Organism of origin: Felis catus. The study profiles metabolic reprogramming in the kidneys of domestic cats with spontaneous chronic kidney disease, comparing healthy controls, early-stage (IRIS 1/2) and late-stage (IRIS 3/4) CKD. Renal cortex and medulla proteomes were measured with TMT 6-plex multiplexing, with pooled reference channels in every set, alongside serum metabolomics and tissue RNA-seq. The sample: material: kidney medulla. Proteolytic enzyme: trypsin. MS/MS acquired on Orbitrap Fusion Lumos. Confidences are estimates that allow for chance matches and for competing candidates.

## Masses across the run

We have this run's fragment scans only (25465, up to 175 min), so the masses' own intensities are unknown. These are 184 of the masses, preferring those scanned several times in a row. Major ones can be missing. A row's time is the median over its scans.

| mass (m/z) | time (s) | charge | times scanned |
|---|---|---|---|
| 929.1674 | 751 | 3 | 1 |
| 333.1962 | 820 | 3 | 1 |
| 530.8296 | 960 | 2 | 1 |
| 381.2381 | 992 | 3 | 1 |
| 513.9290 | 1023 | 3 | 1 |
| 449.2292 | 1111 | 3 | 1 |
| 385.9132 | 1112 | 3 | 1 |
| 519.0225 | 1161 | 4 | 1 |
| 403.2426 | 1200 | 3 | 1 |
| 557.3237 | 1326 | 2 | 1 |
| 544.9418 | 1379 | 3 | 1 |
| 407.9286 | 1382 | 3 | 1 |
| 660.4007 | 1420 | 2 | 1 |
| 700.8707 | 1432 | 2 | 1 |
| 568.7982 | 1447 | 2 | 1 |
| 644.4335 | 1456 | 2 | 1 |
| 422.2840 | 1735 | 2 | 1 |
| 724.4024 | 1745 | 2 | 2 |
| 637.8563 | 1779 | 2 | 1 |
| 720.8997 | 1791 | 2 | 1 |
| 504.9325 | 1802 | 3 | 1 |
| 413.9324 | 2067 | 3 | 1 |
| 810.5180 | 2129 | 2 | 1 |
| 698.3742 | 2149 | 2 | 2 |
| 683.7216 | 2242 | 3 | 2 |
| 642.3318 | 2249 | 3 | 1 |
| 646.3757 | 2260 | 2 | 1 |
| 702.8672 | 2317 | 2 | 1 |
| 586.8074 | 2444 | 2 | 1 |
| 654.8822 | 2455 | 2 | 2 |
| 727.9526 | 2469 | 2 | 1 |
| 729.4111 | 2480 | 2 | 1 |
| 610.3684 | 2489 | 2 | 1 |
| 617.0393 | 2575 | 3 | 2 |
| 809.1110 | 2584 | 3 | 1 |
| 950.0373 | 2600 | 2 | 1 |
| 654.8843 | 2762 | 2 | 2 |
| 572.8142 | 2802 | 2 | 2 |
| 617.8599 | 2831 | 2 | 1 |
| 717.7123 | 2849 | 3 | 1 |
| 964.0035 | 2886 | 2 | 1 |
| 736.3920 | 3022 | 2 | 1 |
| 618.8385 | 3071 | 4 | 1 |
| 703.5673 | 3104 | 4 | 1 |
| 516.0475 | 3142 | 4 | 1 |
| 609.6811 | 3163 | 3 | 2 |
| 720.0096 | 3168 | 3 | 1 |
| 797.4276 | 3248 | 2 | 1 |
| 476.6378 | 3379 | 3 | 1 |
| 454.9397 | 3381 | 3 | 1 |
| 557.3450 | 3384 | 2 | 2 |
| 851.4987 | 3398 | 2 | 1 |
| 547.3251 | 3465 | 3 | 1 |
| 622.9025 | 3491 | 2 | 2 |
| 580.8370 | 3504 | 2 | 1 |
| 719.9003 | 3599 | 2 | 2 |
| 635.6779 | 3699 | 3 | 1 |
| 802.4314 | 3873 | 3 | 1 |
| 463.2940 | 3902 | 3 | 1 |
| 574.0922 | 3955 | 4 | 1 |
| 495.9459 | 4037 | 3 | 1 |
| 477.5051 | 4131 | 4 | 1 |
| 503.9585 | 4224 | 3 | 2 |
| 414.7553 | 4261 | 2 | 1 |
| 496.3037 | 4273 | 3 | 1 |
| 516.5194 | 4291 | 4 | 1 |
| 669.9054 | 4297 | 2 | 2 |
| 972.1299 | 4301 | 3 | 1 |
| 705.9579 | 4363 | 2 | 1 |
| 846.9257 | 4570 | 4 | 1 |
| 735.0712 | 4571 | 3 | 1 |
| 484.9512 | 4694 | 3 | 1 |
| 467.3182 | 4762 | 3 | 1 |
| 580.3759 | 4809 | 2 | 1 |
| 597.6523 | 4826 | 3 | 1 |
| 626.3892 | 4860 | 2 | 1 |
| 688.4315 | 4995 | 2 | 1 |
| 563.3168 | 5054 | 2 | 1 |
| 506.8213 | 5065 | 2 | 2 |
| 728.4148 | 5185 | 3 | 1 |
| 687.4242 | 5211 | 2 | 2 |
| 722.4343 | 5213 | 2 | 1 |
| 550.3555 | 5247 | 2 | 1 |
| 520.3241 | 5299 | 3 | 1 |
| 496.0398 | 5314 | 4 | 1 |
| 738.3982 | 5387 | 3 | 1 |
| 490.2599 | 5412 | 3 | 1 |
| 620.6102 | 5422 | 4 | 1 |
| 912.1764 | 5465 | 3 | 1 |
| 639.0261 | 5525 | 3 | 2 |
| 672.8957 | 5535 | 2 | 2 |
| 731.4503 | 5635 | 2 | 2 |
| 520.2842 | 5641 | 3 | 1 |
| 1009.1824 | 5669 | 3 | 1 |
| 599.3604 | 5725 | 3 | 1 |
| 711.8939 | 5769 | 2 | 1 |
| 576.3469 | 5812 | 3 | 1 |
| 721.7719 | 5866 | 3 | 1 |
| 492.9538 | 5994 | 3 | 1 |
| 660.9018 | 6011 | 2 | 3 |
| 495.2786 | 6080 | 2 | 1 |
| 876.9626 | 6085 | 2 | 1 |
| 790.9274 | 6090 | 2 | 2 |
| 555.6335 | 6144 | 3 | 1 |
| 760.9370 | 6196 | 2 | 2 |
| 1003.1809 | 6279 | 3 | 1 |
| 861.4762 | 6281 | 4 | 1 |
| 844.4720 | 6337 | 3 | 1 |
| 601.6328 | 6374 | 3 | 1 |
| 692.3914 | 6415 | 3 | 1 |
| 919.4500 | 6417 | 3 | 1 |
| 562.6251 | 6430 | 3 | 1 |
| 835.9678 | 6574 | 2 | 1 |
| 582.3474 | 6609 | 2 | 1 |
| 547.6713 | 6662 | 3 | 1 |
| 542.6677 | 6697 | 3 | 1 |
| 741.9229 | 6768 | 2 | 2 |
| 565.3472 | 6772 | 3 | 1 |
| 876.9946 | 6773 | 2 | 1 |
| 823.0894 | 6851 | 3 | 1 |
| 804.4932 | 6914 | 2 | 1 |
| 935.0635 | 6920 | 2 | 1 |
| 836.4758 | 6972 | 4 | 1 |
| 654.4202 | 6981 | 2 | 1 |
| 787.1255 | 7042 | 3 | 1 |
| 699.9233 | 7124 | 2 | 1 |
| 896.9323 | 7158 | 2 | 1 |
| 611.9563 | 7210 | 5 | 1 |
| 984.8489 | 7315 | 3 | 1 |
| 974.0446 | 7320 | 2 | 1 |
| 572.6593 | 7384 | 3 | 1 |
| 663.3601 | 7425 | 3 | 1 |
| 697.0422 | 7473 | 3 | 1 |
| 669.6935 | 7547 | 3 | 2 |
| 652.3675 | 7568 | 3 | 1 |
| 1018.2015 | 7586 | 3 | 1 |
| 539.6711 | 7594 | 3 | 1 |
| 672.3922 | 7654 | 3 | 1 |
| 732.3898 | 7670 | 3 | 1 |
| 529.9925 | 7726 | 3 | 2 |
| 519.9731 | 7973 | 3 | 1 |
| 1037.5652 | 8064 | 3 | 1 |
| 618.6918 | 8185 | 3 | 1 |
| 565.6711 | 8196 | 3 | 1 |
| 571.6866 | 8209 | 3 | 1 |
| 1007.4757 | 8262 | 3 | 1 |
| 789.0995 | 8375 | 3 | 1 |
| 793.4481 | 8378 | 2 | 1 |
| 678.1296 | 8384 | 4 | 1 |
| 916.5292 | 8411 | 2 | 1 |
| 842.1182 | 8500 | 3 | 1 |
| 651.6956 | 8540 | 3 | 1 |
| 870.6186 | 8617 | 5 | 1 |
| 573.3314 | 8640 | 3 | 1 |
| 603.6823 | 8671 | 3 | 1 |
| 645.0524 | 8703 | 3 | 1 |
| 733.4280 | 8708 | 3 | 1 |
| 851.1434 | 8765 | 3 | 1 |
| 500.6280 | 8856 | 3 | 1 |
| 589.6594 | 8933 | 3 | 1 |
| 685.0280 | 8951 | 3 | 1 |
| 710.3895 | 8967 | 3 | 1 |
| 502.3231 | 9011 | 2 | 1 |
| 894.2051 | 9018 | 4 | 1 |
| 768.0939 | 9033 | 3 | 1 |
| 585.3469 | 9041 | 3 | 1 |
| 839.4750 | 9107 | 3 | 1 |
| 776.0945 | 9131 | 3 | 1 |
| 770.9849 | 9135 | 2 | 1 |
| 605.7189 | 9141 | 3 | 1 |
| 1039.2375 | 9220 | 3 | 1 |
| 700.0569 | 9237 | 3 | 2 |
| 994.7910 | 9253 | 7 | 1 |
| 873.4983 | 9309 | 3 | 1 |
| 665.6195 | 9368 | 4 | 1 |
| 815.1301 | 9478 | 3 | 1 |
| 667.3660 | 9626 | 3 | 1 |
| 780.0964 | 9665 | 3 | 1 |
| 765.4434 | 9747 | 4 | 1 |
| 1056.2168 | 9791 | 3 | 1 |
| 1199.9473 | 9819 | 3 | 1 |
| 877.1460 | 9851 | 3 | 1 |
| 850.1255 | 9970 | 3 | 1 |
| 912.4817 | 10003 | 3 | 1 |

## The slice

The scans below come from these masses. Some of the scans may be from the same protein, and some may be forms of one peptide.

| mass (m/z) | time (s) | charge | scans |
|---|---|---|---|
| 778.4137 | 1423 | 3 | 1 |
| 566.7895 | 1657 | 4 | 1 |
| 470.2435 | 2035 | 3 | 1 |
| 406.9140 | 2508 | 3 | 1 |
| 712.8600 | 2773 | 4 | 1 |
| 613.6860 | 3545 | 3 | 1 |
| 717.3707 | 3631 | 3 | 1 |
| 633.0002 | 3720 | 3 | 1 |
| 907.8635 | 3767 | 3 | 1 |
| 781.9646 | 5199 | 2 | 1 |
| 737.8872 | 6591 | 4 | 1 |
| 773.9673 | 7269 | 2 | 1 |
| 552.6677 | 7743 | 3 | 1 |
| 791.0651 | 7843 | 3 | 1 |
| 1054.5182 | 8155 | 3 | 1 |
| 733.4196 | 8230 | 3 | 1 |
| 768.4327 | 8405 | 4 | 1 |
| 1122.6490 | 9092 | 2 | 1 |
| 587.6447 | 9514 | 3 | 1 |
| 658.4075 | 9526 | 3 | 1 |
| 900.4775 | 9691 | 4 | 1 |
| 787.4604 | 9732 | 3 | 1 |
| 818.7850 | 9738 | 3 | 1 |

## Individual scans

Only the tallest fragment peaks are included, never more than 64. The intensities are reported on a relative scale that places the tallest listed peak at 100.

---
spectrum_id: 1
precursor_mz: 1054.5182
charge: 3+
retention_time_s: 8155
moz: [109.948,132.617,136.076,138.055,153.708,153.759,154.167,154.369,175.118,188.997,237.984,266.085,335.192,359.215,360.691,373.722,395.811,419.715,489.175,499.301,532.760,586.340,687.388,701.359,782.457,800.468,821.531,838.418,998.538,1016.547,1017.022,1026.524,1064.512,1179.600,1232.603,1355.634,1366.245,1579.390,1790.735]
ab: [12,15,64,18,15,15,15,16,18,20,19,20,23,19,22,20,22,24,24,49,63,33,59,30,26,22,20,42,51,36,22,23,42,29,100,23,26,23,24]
Ion assignments: 1232.603 [y11], 136.076 [immonium Y], 532.760 [y9²⁺], 687.388 [b5], 998.538 [b8-H2O], 499.301 [y4], 1064.512 [y9], 838.418 [y7], 1016.547 [b8], 586.340 [b4], 701.359 [y6], 1179.600 [b9], 782.457 [b6-H2O], 419.715 [y7²⁺], 800.468 [b6], 359.215 [b1], 175.118 [y1]
Putative IDs: {"[+229.1629]-EVGATIESYISYC[+57.0215]GGLPAPEHSDNPLR": "90%"}
From: Saccharopine dehydrogenase (NAD(+), L-glutamate-forming) (AASS, A0ABI7W0N0)

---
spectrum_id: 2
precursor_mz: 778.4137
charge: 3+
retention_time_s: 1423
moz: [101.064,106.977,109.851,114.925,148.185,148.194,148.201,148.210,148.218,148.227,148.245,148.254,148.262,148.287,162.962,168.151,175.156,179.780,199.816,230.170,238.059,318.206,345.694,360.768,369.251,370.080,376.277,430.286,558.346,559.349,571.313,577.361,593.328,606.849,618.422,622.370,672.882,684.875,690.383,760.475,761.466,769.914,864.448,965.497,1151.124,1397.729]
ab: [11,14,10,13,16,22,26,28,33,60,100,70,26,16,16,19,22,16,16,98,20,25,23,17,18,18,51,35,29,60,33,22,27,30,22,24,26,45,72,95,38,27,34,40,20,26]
Ion assignments: 230.170 [cleaved tag], 690.383 [y4], 376.277 [y1], 684.875 [b11²⁺], 965.497 [y7], 864.448 [y6], 571.313 [b9²⁺], 769.914 [b13-H2O²⁺], 593.328 [y3], 345.694 [y4²⁺]
Putative IDs: {"[+229.1629]-RGPEVTSQGVQTSSPGC[+57.0215]K[+229.1629]": "90%"}
From: Sm domain-containing protein (ATXN2, A0ABI8ABW1)

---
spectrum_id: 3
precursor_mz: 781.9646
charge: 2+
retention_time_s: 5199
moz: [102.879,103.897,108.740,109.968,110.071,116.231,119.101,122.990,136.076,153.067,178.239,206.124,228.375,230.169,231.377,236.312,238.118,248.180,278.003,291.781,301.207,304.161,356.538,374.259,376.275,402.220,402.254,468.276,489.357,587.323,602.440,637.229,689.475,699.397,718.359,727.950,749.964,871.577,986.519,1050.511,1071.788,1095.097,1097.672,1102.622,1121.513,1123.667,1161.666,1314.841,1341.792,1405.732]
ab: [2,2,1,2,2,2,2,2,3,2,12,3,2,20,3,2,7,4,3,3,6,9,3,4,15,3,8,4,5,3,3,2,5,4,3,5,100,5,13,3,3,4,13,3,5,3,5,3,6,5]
Ion assignments: 749.964 [p-CH4SO²⁺], 230.169 [cleaved tag], 376.275 [y1], 1097.672 [y8-CH4SO], 402.254 [b2], 301.207 [b1], 1161.666 [y8], 871.577 [y6-CH4SO], 489.357 [y2], 689.475 [y4], 374.259 [a2], 602.440 [y3]
Putative IDs: {"[+229.1629]-ATPEM[+15.9949]VSLLK[+229.1629]": "99%"}
From: Glutaryl-CoA dehydrogenase, mitochondrial (GCDH, A0ABI8ART4)

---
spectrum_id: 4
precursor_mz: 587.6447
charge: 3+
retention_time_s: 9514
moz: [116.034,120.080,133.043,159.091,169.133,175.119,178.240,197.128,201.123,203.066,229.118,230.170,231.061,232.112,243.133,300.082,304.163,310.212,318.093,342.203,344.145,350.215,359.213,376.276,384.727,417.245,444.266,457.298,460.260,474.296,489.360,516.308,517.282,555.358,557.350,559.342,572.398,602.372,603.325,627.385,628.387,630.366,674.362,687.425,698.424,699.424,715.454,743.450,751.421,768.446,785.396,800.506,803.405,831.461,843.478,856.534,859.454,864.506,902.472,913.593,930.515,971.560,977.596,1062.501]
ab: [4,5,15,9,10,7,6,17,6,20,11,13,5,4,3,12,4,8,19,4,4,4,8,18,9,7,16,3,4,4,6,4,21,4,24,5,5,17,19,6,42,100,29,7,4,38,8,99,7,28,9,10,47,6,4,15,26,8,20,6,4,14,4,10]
Ion assignments: 803.405 [y6], 628.387 [b4], 699.424 [b5], 674.362 [y5], 859.454 [b6], 557.350 [b3], 902.472 [y7], 603.325 [y4], 444.266 [b2], 133.043 [immonium C(cam)], 230.170 [cleaved tag], 1062.501 [y8], 159.091 [immonium W], 785.396 [y6-H2O], 175.119 [y1], 417.245 [y3], 831.461 [a6], 304.163 [y2]
Putative IDs: {"[+229.1629]-VDLAAC[+57.0215]VEAWLER": "99%"}
From: Nicotinate phosphoribosyltransferase (NAPRT, A0ABI7VUL0)

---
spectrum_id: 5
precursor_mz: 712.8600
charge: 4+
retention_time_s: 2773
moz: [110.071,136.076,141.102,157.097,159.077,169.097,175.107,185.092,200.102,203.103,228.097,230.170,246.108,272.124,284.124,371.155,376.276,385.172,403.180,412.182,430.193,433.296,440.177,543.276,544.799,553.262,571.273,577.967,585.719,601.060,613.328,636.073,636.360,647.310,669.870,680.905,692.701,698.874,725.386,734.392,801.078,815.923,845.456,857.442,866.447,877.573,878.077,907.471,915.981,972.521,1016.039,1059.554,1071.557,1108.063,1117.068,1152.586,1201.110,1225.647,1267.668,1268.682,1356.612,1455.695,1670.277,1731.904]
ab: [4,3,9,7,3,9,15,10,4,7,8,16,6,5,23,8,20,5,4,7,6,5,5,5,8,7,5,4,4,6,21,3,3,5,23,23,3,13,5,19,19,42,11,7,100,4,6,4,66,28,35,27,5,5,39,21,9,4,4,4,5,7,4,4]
Ion assignments: no assignments
Putative IDs: unassigned

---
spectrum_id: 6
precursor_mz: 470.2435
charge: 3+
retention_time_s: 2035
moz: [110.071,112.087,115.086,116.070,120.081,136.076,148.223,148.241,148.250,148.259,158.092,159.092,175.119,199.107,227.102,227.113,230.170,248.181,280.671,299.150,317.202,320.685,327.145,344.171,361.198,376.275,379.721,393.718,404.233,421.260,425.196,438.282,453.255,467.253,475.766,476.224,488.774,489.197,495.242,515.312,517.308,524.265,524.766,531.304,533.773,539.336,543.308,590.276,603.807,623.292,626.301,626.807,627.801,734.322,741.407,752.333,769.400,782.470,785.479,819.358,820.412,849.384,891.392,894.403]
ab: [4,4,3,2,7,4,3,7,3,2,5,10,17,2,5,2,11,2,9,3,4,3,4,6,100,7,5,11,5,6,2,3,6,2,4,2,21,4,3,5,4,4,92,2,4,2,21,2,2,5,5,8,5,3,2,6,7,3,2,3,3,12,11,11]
Ion assignments: 361.198 [y2], 524.766 [b7²⁺], 543.308 [b3-NH3], 175.119 [y1], 849.384 [y6], 393.718 [b5²⁺], 230.170 [cleaved tag], 159.092 [immonium W], 280.671 [b3²⁺], 120.081 [immonium F], 769.400 [b5-NH3], 344.171 [y2-NH3], 752.333 [y5], 623.292 [y4], 227.102 [internal-PE], 404.233 [b2], 158.092 [y1-NH3], 489.197 [internal-PEFD], 112.087 [immonium R-NH3], 317.202 [b1], 734.322 [y5-H2O], 320.685 [b4-NH3²⁺], 467.253 [b6²⁺], 199.107 [internal-PE-CO], 476.224 [y3], 425.196 [y6²⁺]
Putative IDs: {"[+229.1629]-SSRPEFDWR": "99%"}
From: Glutaryl-CoA dehydrogenase, mitochondrial (GCDH, A0ABI8ART4)

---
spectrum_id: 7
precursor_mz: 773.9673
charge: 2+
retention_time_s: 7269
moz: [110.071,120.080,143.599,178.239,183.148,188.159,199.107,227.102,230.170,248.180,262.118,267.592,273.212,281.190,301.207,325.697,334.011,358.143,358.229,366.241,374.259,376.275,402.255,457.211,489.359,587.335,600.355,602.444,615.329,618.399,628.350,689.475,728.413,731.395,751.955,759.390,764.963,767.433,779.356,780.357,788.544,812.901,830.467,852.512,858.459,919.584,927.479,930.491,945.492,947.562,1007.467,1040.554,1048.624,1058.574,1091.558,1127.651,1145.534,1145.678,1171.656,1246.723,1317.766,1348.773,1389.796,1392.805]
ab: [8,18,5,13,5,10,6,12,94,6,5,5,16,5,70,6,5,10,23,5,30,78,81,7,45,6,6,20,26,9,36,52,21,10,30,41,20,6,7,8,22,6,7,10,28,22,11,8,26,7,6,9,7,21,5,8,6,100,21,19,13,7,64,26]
Relative to scan 3, this peptide measures about 15.99 Da lighter. The peaks in common include that scan's b1, b2, y1, y2, y3 and y4. Shifted by that mass: scan 3's y8 to 1145.678.
Ion assignments: 1145.678 [y8], 230.170 [cleaved tag], 402.255 [b2], 376.275 [y1], 301.207 [b1], 689.475 [y4], 489.359 [y2], 759.390 [b5], 628.350 [b4], 374.259 [a2], 858.459 [b6], 945.492 [b7], 919.584 [y6], 788.544 [y5], 1058.574 [b8], 1171.656 [b9], 764.963 [p-H2O²⁺], 602.444 [y3], 1246.723 [y9], 273.212 [a1], 227.102 [internal-PE], 927.479 [b7-H2O], 358.143 [internal-PEM], 731.395 [a5], 457.211 [internal-PEMV], 1048.624 [y7], 830.467 [a6], 600.355 [a4], 199.107 [internal-TP]
Putative IDs: {"[+229.1629]-ATPEMVSLLK[+229.1629]": "99%"}
From: Glutaryl-CoA dehydrogenase, mitochondrial (GCDH, A0ABI8ART4)

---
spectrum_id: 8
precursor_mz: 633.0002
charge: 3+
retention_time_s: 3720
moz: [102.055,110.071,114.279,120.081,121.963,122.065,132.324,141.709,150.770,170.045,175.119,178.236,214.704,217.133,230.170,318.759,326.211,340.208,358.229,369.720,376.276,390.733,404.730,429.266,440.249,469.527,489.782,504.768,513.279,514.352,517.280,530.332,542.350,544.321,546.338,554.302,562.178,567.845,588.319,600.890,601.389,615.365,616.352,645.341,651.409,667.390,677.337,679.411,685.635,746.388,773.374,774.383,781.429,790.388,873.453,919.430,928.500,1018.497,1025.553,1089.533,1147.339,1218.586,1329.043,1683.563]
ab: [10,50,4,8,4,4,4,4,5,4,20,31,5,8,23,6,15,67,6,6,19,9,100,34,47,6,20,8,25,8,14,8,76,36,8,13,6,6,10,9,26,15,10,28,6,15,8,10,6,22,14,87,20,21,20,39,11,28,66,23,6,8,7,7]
Ion assignments: 404.730 [b5²⁺], 542.350 [b3], 340.208 [b4²⁺], 110.071 [immonium H], 440.249 [b6²⁺], 919.430 [y8], 544.321 [y5], 429.266 [b2], 1018.497 [y9], 1089.533 [y10], 230.170 [cleaved tag], 790.388 [y7], 175.119 [y1], 489.782 [b7²⁺], 554.302 [b8²⁺], 102.055 [immonium E], 679.411 [b4], 514.352 [a3], 1218.586 [y11], 677.337 [b10²⁺], 358.229 [b1]
Putative IDs: {"[+229.1629]-QALHEAVEMDQAIGR": "99%"}
From: Alkaline phosphatase, tissue-nonspecific isozyme (ALPL, Q29486)

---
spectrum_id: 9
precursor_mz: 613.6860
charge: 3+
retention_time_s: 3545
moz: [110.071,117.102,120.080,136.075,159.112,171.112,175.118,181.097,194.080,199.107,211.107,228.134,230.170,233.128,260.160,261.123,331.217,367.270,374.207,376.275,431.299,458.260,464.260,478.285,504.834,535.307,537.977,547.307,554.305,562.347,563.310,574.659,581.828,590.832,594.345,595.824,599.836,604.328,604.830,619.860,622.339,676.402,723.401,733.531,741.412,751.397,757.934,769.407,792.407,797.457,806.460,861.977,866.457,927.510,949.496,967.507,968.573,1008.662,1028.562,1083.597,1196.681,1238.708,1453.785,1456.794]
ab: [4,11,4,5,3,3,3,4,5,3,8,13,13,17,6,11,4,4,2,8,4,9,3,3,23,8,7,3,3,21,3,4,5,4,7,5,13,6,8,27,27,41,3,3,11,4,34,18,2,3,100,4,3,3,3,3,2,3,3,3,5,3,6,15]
Ion assignments: 806.460 [y7-NH3], 622.339 [b4], 230.170 [cleaved tag], 535.307 [b3], 594.345 [a4], 604.328 [b4-H2O], 120.080 [immonium F], 797.457 [b13²⁺], 478.285 [b2], 175.118 [y1], 723.401 [y14-NH3²⁺]
Putative IDs: {"[+229.1629]-FTGSISPPNLPRPAR": "55%"}
From: AKNA domain-containing protein (AKNA, A0ABI7X156), if the peptide is right

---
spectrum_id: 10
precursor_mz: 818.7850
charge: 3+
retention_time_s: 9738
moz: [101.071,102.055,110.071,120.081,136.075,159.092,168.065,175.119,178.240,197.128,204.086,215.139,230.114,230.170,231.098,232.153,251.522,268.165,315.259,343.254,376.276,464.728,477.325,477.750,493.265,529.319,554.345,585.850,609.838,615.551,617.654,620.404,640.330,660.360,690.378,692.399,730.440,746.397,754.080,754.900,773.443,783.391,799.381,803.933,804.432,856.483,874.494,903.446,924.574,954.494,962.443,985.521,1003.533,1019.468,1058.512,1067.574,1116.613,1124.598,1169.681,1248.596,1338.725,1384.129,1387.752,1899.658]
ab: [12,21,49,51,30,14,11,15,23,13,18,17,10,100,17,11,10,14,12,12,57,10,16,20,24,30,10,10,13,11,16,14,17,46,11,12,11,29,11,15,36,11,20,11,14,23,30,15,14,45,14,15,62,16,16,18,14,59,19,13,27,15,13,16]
Ion assignments: 230.170 [cleaved tag], 1003.533 [b7], 1124.598 [y10], 110.071 [immonium H], 660.360 [b4], 954.494 [y8], 773.443 [b5], 874.494 [b6], 529.319 [b3], 746.397 [y6], 1338.725 [y12], 856.483 [b6-H2O], 102.055 [immonium E], 477.750 [y8²⁺], 1067.574 [y9], 215.139 [internal-LT], 231.098 [internal-TE], 175.119 [y1], 985.521 [b7-H2O], 1116.613 [b8], 197.128 [internal-LT-H2O], 343.254 [b1], 315.259 [a1], 101.071 [immonium Q]
Putative IDs: {"[+229.1629]-LADMLTEITLGLHAC[+57.0215]LQLGR": "99%"}
From: Glutaryl-CoA dehydrogenase, mitochondrial (GCDH, A0ABI8ART4)

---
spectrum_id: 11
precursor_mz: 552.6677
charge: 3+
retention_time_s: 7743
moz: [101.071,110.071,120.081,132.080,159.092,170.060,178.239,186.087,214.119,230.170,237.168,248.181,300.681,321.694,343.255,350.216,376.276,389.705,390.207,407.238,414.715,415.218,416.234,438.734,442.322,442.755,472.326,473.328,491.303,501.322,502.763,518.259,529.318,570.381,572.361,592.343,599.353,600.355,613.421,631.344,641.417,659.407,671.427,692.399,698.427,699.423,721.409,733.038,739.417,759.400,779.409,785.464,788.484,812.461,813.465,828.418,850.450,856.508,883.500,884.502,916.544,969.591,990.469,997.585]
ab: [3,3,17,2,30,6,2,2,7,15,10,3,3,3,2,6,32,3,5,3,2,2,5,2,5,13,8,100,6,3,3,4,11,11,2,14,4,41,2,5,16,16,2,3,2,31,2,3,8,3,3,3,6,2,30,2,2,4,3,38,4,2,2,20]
Ion assignments: 473.328 [y2], 600.355 [b4], 884.502 [b7], 376.276 [y1], 699.423 [b5], 159.092 [immonium W], 813.465 [b6], 997.585 [b8], 659.407 [y3], 230.170 [cleaved tag], 529.318 [b3], 237.168 [y2²⁺], 214.119 [internal-VN], 416.234 [b2], 856.508 [a7], 321.694 [y3-NH3²⁺], 501.322 [a3], 969.591 [a8], 671.427 [a5], 186.087 [internal-NA], 572.361 [a4]
Putative IDs: {"[+229.1629]-GEIAVNALWPK[+229.1629]": "99%"}
From: Hydroxysteroid dehydrogenase-like protein 2 (HSDL2, A0ABI7WY11)

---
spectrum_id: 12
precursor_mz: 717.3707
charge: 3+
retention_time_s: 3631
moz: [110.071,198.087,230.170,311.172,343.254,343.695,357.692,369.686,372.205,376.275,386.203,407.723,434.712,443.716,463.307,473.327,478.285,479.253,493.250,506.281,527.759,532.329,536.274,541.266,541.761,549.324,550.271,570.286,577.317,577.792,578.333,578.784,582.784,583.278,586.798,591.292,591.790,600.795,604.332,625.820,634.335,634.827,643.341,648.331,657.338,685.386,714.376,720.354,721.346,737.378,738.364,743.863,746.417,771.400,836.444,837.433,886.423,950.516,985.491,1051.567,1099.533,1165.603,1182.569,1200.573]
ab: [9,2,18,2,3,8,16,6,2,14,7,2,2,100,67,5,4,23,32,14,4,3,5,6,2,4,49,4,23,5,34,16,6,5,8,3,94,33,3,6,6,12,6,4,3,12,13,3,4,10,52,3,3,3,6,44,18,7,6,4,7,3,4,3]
Ion assignments: 443.716 [b6²⁺], 591.790 [b9-H2O²⁺], 463.307 [y2], 738.364 [y4], 550.271 [b8²⁺], 837.433 [y5], 578.333 [y3], 600.795 [b9²⁺], 493.250 [b7²⁺], 577.317 [b3], 230.170 [cleaved tag], 886.423 [b6], 357.692 [b4²⁺], 506.281 [b2], 376.275 [y1], 714.376 [b4], 110.071 [immonium H], 1099.533 [b8], 386.203 [b5²⁺], 950.516 [y6], 985.491 [b7], 541.266 [b8-H2O²⁺], 369.686 [y4²⁺], 549.324 [a3], 1051.567 [y7], 648.331 [b10-H2O²⁺], 1182.569 [b9-H2O], 478.285 [a2], 720.354 [y4-H2O], 1165.603 [y8], 771.400 [b5], 657.338 [b10²⁺], 1200.573 [b9], 434.712 [b6-H2O²⁺], 541.761 [b8-NH3²⁺]
Putative IDs: {"[+229.1629]-FEAHGDVNTIVC[+57.0215]N[+0.9840]SK[+229.1629]": "99%"}
From: Galectin (LGALS1, A0ABI8A288)

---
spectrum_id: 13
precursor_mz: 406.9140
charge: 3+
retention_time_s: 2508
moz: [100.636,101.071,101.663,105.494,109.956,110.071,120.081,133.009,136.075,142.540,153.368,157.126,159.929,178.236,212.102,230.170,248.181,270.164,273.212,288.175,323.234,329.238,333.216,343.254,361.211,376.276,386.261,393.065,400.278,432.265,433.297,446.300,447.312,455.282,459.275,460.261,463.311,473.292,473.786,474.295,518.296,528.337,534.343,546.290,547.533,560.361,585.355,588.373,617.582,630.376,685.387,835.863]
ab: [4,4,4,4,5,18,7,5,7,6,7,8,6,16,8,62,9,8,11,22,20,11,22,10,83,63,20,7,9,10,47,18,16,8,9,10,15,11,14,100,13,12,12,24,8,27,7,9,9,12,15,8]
Ion assignments: 474.295 [b2], 361.211 [b1], 376.276 [y1], 230.170 [cleaved tag], 433.297 [y2], 333.216 [a1], 446.300 [a2], 685.387 [b4], 534.343 [y3], 630.376 [y4-H2O], 212.102 [internal-PN]
Putative IDs: {"[+229.1629]-MLPNTGK[+229.1629]": "95%"}
From: Hydroxysteroid dehydrogenase-like protein 2 (HSDL2, A0ABI7WY11)

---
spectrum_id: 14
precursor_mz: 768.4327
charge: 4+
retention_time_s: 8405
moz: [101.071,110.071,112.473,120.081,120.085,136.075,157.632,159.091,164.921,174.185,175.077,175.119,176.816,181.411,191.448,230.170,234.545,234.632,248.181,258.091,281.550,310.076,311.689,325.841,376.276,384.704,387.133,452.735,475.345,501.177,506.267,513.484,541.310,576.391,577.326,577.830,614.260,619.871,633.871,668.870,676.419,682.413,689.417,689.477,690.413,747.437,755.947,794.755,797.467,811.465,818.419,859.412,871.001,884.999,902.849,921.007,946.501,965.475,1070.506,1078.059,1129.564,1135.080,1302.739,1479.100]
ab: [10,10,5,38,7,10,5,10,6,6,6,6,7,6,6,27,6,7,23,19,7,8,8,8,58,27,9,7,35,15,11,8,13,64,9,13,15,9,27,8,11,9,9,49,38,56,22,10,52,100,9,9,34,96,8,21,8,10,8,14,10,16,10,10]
Ion assignments: 811.465 [b12²⁺], 884.999 [b13²⁺], 576.391 [y3], 376.276 [y1], 747.437 [b11²⁺], 689.477 [y4], 120.081 [immonium F], 690.413 [b10²⁺], 475.345 [y2], 633.871 [b9²⁺], 230.170 [cleaved tag], 258.091 [internal-PC[+57.0215]], 1135.080 [b17²⁺], 614.260 [internal-PC[+57.0215]ENL], 501.177 [internal-PC[+57.0215]EN], 1078.059 [b16²⁺], 577.830 [b8²⁺ 13C], 1302.739 [y9], 101.071 [immonium Q], 577.326 [b8²⁺], 387.133 [internal-PC[+57.0215]E]
Putative IDs: {"[+229.1629]-LSQERPNVLLNQFPC[+57.0215]ENLLTVK[+229.1629]": "99%"}
From: Tubulin--tyrosine ligase-like protein 12 SET-like domain-containing protein (TTLL12, A0ABI7ZRJ5)

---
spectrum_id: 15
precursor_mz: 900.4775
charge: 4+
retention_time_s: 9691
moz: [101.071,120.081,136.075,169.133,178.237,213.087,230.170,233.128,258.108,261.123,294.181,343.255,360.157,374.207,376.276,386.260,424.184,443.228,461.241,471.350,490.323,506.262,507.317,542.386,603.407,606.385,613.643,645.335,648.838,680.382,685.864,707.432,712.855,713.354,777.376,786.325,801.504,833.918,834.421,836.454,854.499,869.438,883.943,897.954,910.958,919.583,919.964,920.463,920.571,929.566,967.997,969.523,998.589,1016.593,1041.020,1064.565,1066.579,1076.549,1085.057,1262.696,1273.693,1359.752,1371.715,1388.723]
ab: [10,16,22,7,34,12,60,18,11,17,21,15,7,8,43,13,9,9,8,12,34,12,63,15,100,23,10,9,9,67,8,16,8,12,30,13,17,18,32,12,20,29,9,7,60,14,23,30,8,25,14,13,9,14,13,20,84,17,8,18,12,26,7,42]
Ion assignments: 603.407 [b3], 1066.579 [y7], 680.382 [y10²⁺], 507.317 [y2], 230.170 [cleaved tag], 376.276 [y1], 1388.723 [b10], 490.323 [b2], 1359.752 [y10], 929.566 [b6], 606.385 [y3], 136.075 [immonium Y], 294.181 [internal-PPV], 854.499 [y5], 233.128 [internal-PY-CO], 1262.696 [y9], 261.123 [internal-PY], 801.504 [b5], 120.081 [immonium F], 707.432 [y4], 343.255 [b1], 1016.593 [b7], 969.523 [y6], 1273.693 [b9], 213.087 [internal-DP], 506.262 [internal-PPVPD], 258.108 [internal-QE], 101.071 [immonium Q], 998.589 [b7-H2O], 374.207 [internal-PYL], 461.241 [internal-PYLS], 360.157 [internal-PDF]
Putative IDs: {"[+229.1629]-LFLPTQSQEDPYLSIYNPPVPDFTVMK[+229.1629] as its M+1 isotope": "70%", "[+229.1629]-LFLPTQSQEDPYLSIYN[+0.9840]PPVPDFTVMK[+229.1629]": "30%"}
From: Mannose-6-phosphate isomerase (MPI, A0ABI8A0S1)

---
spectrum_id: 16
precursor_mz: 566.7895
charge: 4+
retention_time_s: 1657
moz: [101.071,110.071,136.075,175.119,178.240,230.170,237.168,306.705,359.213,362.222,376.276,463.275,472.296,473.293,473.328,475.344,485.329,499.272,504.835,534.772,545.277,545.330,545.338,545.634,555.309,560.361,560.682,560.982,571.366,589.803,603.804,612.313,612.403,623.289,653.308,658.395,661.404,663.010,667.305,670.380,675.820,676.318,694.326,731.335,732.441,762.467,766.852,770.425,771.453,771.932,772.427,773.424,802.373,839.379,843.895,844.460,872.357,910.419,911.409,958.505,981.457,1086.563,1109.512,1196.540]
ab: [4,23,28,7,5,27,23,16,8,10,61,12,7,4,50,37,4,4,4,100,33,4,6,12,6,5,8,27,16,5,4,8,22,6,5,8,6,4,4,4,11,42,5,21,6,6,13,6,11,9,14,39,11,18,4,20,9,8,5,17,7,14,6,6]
Ion assignments: 376.276 [y1], 473.328 [y2], 676.318 [b4], 545.277 [b3], 136.075 [immonium Y], 230.170 [cleaved tag], 110.071 [immonium H], 237.168 [y2²⁺], 731.335 [b11²⁺], 839.379 [b5], 766.852 [b12²⁺], 802.373 [b13²⁺], 910.419 [b6], 981.457 [b7], 732.441 [y5], 661.404 [y4], 1196.540 [b9], 1109.512 [b8], 560.361 [y3], 843.895 [b14-H2O²⁺], 667.305 [b10²⁺], 101.071 [immonium Q]
Putative IDs: {"[+229.1629]-AEDMYAAQSHQAATSPK[+229.1629]": "99%"}
From: G-protein coupled receptors family 3 profile domain-containing protein (GPRC5C, A0ABI8AC25)

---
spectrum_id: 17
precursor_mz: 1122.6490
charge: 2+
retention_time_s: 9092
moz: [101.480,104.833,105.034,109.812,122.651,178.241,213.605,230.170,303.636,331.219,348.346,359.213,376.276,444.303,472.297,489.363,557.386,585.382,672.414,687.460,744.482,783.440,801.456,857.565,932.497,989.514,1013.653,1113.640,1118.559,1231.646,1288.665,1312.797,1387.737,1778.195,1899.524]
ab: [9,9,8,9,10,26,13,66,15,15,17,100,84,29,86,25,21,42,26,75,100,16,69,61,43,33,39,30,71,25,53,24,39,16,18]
Ion assignments: 359.213 [b1], 744.482 [y5], 472.297 [b2], 376.276 [y1], 687.460 [y4], 1118.559 [b8], 801.456 [b5], 230.170 [cleaved tag], 857.565 [y6], 1288.665 [b10], 932.497 [b6], 585.382 [b3], 1013.653 [y8], 1387.737 [b11], 989.514 [b7], 1113.640 [p-H2O²⁺], 444.303 [a2], 672.414 [b4], 1231.646 [b9], 489.363 [y2], 1312.797 [y11], 557.386 [a3], 783.440 [b5-H2O], 331.219 [a1]
Putative IDs: {"[+229.1629]-EIISEMGELGVLGPTIK[+229.1629]": "99%"}
From: Glutaryl-CoA dehydrogenase, mitochondrial (GCDH, A0ABI8ART4)

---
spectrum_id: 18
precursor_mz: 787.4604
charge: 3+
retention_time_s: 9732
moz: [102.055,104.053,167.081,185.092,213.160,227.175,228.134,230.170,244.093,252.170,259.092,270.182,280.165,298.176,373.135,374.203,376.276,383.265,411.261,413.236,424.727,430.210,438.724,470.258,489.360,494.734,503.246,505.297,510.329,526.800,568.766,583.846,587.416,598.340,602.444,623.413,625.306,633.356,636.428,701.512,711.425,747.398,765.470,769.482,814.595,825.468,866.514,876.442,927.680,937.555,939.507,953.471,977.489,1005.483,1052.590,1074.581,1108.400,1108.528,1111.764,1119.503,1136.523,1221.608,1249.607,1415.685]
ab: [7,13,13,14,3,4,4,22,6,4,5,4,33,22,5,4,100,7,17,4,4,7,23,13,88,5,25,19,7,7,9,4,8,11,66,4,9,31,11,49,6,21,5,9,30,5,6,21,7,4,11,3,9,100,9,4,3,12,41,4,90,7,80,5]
Ion assignments: 1005.483 [b7], 376.276 [y1], 1136.523 [b8], 489.360 [y2], 1249.607 [b9], 602.444 [y3], 701.512 [y4], 1111.764 [y8], 280.165 [internal-LPS-H2O], 633.356 [b4], 814.595 [y5], 230.170 [cleaved tag], 298.176 [internal-LPS], 747.398 [b5], 876.442 [b6], 505.297 [b3], 411.261 [internal-LPSI], 185.092 [internal-PS], 167.081 [internal-PS-H2O], 104.053 [immonium M], 1108.528 [a8], 977.489 [a7], 102.055 [immonium E], 510.329 [internal-PSILV], 927.680 [y6], 1221.608 [a9], 244.093 [internal-NE], 1415.685 [b11-H2O], 373.135 [internal-NEE], 259.092 [internal-EE], 623.413 [internal-PSILVL], 1119.503 [b8-NH3], 227.175 [internal-IL], 213.160 [internal-LV]
Putative IDs: {"[+229.1629]-FGAQNEEMLPSILVLLK[+229.1629]": "99%"}
From: Coatomer subunit gamma (COPG1, A0ABI7WWD7)

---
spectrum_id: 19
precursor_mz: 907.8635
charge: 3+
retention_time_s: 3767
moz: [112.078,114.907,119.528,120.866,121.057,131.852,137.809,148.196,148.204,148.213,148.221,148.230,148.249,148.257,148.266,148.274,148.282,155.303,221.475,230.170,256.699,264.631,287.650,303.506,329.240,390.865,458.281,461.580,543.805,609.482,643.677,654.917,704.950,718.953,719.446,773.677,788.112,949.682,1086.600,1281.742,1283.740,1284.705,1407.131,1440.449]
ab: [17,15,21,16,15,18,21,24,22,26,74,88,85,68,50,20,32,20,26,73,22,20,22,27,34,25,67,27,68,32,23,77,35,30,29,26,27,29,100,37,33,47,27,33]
Ion assignments: no assignments
Putative IDs: no confident match

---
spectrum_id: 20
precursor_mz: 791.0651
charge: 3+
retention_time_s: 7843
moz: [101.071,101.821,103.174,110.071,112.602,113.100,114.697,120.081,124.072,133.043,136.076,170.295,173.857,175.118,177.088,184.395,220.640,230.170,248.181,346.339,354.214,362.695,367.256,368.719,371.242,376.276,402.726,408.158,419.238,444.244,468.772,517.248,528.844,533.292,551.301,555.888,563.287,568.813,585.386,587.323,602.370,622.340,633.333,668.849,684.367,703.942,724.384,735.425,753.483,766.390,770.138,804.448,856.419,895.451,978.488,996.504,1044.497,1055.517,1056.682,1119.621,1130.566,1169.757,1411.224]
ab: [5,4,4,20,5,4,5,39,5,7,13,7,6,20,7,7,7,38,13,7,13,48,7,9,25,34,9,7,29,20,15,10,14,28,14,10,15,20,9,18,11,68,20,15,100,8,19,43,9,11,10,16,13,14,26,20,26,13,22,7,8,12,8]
Ion assignments: 684.367 [y6], 622.340 [b4], 735.425 [b5], 120.081 [immonium F], 230.170 [cleaved tag], 533.292 [b3-H2O], 1044.497 [y10], 978.488 [b7-H2O], 371.242 [y3], 996.504 [b7], 175.118 [y1], 587.323 [y5], 551.301 [b3], 895.451 [b6], 354.214 [y3-NH3], 136.076 [immonium Y], 856.419 [y8], 133.043 [immonium C(cam)]
Putative IDs: {"[+229.1629]-SAYALC[+57.0215]TFALSTGDPSEPVR": "99%"}
From: Inosine triphosphate pyrophosphatase (ITPA, A0ABI8AJF4)

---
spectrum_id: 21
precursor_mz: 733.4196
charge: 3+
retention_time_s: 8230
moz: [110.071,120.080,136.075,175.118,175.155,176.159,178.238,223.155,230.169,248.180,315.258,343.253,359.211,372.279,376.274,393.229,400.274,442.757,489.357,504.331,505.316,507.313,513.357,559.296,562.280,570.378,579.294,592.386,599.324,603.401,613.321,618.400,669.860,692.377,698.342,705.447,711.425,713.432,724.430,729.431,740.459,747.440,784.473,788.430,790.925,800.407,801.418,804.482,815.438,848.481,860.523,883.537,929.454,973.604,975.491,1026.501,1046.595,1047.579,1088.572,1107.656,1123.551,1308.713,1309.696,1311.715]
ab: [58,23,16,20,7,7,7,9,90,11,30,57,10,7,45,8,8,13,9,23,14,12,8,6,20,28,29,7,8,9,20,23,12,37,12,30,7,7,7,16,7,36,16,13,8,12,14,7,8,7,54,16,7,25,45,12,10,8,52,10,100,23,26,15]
Ion assignments: 230.169 [cleaved tag], 110.071 [immonium H], 860.523 [y5], 1088.572 [b8], 975.491 [b7], 376.274 [y1], 692.377 [b4], 747.440 [y4], 579.294 [b3], 973.604 [y6], 618.400 [y3], 613.321 [b9²⁺], 729.431 [y4-H2O], 136.075 [immonium Y], 505.316 [y2], 669.860 [b10²⁺], 393.229 [b1], 790.925 [b12²⁺]
Putative IDs: {"[+229.1629]-YADLPGELHIIELEK[+229.1629]": "99%"}
From: PATJ crumbs cell polarity complex component (PATJ, A0ABI7ZVG1)

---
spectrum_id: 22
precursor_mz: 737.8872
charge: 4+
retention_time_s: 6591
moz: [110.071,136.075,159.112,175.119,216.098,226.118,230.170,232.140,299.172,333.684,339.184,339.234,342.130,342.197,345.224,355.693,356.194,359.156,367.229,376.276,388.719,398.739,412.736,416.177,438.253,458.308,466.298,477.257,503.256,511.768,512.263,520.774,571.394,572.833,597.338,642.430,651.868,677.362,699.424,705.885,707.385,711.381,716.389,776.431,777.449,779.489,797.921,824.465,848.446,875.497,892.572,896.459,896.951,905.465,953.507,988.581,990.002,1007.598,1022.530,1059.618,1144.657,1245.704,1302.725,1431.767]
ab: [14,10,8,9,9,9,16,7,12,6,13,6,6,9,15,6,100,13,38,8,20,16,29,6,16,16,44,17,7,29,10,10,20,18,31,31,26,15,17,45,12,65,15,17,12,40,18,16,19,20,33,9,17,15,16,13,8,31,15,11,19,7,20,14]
Ion assignments: 356.194 [b4²⁺], 711.381 [b4], 466.298 [b2], 779.489 [y7], 367.229 [b1], 892.572 [y8], 642.430 [y6], 1007.598 [y9], 597.338 [b3], 412.736 [b5²⁺], 511.768 [b7-H2O²⁺], 651.868 [y12²⁺], 1302.725 [y12], 571.394 [y5], 1144.657 [y10], 848.446 [y15²⁺], 797.921 [y14²⁺], 572.833 [y10²⁺], 477.257 [b6²⁺], 896.951 [y16-NH3²⁺], 230.170 [cleaved tag], 458.308 [y4], 953.507 [b6], 824.465 [b5], 716.389 [y13²⁺], 905.465 [y16²⁺], 345.224 [y3], 1022.530 [b7-H2O], 1431.767 [y13], 110.071 [immonium H], 707.385 [y13-H2O²⁺], 299.172 [b3²⁺], 520.774 [b7²⁺], 136.075 [immonium Y], 512.263 [b7-NH3²⁺], 175.119 [y1], 896.459 [y16-H2O²⁺], 216.098 [internal-NT], 990.002 [y18-NH3²⁺], 232.140 [y2], 1245.704 [y11], 339.234 [a1]
Putative IDs: {"[+229.1629]-HVMNLESVNTYEGTHDIHALILGR": "99%"}
From: Glutaryl-CoA dehydrogenase, mitochondrial (GCDH, A0ABI8ART4)

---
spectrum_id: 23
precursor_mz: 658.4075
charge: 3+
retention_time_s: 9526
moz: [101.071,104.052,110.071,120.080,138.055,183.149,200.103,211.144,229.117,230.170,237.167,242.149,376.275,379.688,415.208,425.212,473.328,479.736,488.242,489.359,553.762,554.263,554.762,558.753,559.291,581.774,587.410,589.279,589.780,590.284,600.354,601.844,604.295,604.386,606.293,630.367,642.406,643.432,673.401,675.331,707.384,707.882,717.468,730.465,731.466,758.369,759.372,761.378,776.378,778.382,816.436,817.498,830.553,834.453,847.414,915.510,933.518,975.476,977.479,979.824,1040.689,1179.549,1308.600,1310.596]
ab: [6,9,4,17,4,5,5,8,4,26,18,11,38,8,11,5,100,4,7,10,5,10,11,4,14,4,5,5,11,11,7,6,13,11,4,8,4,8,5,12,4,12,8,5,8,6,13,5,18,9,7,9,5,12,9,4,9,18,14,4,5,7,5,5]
Ion assignments: 376.275 [y1], 230.170 [cleaved tag], 120.080 [immonium F], 834.453 [b6], 604.386 [y3], 489.359 [y2], 933.518 [b7], 717.468 [y4], 816.436 [b6-H2O], 600.354 [b4], 830.553 [y5], 1040.689 [y7], 915.510 [b7-H2O]
Putative IDs: {"[+229.1629]-LAADFSVPLIIDIK[+229.1629]": "99%"}
From: Dihydroorotase (CAD, A0ABI7X9Q7)

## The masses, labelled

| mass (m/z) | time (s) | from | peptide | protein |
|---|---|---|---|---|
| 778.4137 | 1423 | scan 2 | [+229.1629]-RGPEVTSQGVQTSSPGC[+57.0215]K[+229.1629] | ATXN2 |
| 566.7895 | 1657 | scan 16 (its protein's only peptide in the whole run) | [+229.1629]-AEDMYAAQSHQAATSPK[+229.1629] | GPRC5C (rests on one peptide) |
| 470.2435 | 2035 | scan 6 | [+229.1629]-SSRPEFDWR | GCDH |
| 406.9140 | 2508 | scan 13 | [+229.1629]-MLPNTGK[+229.1629] | HSDL2 |
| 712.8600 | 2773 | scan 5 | no label | - |
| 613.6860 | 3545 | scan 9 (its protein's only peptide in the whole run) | [+229.1629]-FTGSISPPNLPRPAR (uncertain) | AKNA, if the peptide is right (rests on one peptide) |
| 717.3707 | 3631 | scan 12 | [+229.1629]-FEAHGDVNTIVC[+57.0215]N[+0.9840]SK[+229.1629] | LGALS1 |
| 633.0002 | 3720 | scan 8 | [+229.1629]-QALHEAVEMDQAIGR | ALPL |
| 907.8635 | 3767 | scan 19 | no label | - |
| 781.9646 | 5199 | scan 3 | [+229.1629]-ATPEM[+15.9949]VSLLK[+229.1629] | GCDH |
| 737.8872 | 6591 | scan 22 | [+229.1629]-HVMNLESVNTYEGTHDIHALILGR | GCDH |
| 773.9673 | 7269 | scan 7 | [+229.1629]-ATPEMVSLLK[+229.1629] | GCDH |
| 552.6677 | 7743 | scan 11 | [+229.1629]-GEIAVNALWPK[+229.1629] | HSDL2 |
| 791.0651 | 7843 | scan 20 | [+229.1629]-SAYALC[+57.0215]TFALSTGDPSEPVR | ITPA |
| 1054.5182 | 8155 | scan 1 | [+229.1629]-EVGATIESYISYC[+57.0215]GGLPAPEHSDNPLR | AASS |
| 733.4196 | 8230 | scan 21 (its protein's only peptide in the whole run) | [+229.1629]-YADLPGELHIIELEK[+229.1629] | PATJ (rests on one peptide) |
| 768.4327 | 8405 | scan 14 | [+229.1629]-LSQERPNVLLNQFPC[+57.0215]ENLLTVK[+229.1629] | TTLL12 |
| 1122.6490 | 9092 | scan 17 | [+229.1629]-EIISEMGELGVLGPTIK[+229.1629] | GCDH |
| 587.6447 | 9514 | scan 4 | [+229.1629]-VDLAAC[+57.0215]VEAWLER | NAPRT |
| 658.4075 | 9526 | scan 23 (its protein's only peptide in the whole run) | [+229.1629]-LAADFSVPLIIDIK[+229.1629] | CAD (rests on one peptide) |
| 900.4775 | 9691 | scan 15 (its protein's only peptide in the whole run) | [+229.1629]-LFLPTQSQEDPYLSIYNPPVPDFTVMK[+229.1629] as its M+1 isotope (uncertain) | MPI (rests on one peptide) |
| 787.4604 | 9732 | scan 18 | [+229.1629]-FGAQNEEMLPSILVLLK[+229.1629] | COPG1 |
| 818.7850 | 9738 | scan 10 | [+229.1629]-LADMLTEITLGLHAC[+57.0215]LQLGR | GCDH |

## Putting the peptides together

- Scans 3, 6, 7, 10, 17 and 22: 5 peptides of Glutaryl-CoA dehydrogenase, mitochondrial (GCDH, A0ABI8ART4). These scans cover residues 43-51, 95-111, 336-355, 362-371 and 403-426 of its 438 residues.
- Scans 11 and 13: 2 peptides of Hydroxysteroid dehydrogenase-like protein 2 (HSDL2, A0ABI7WY11). These scans cover residues 1-7 and 188-198 of its 418 residues.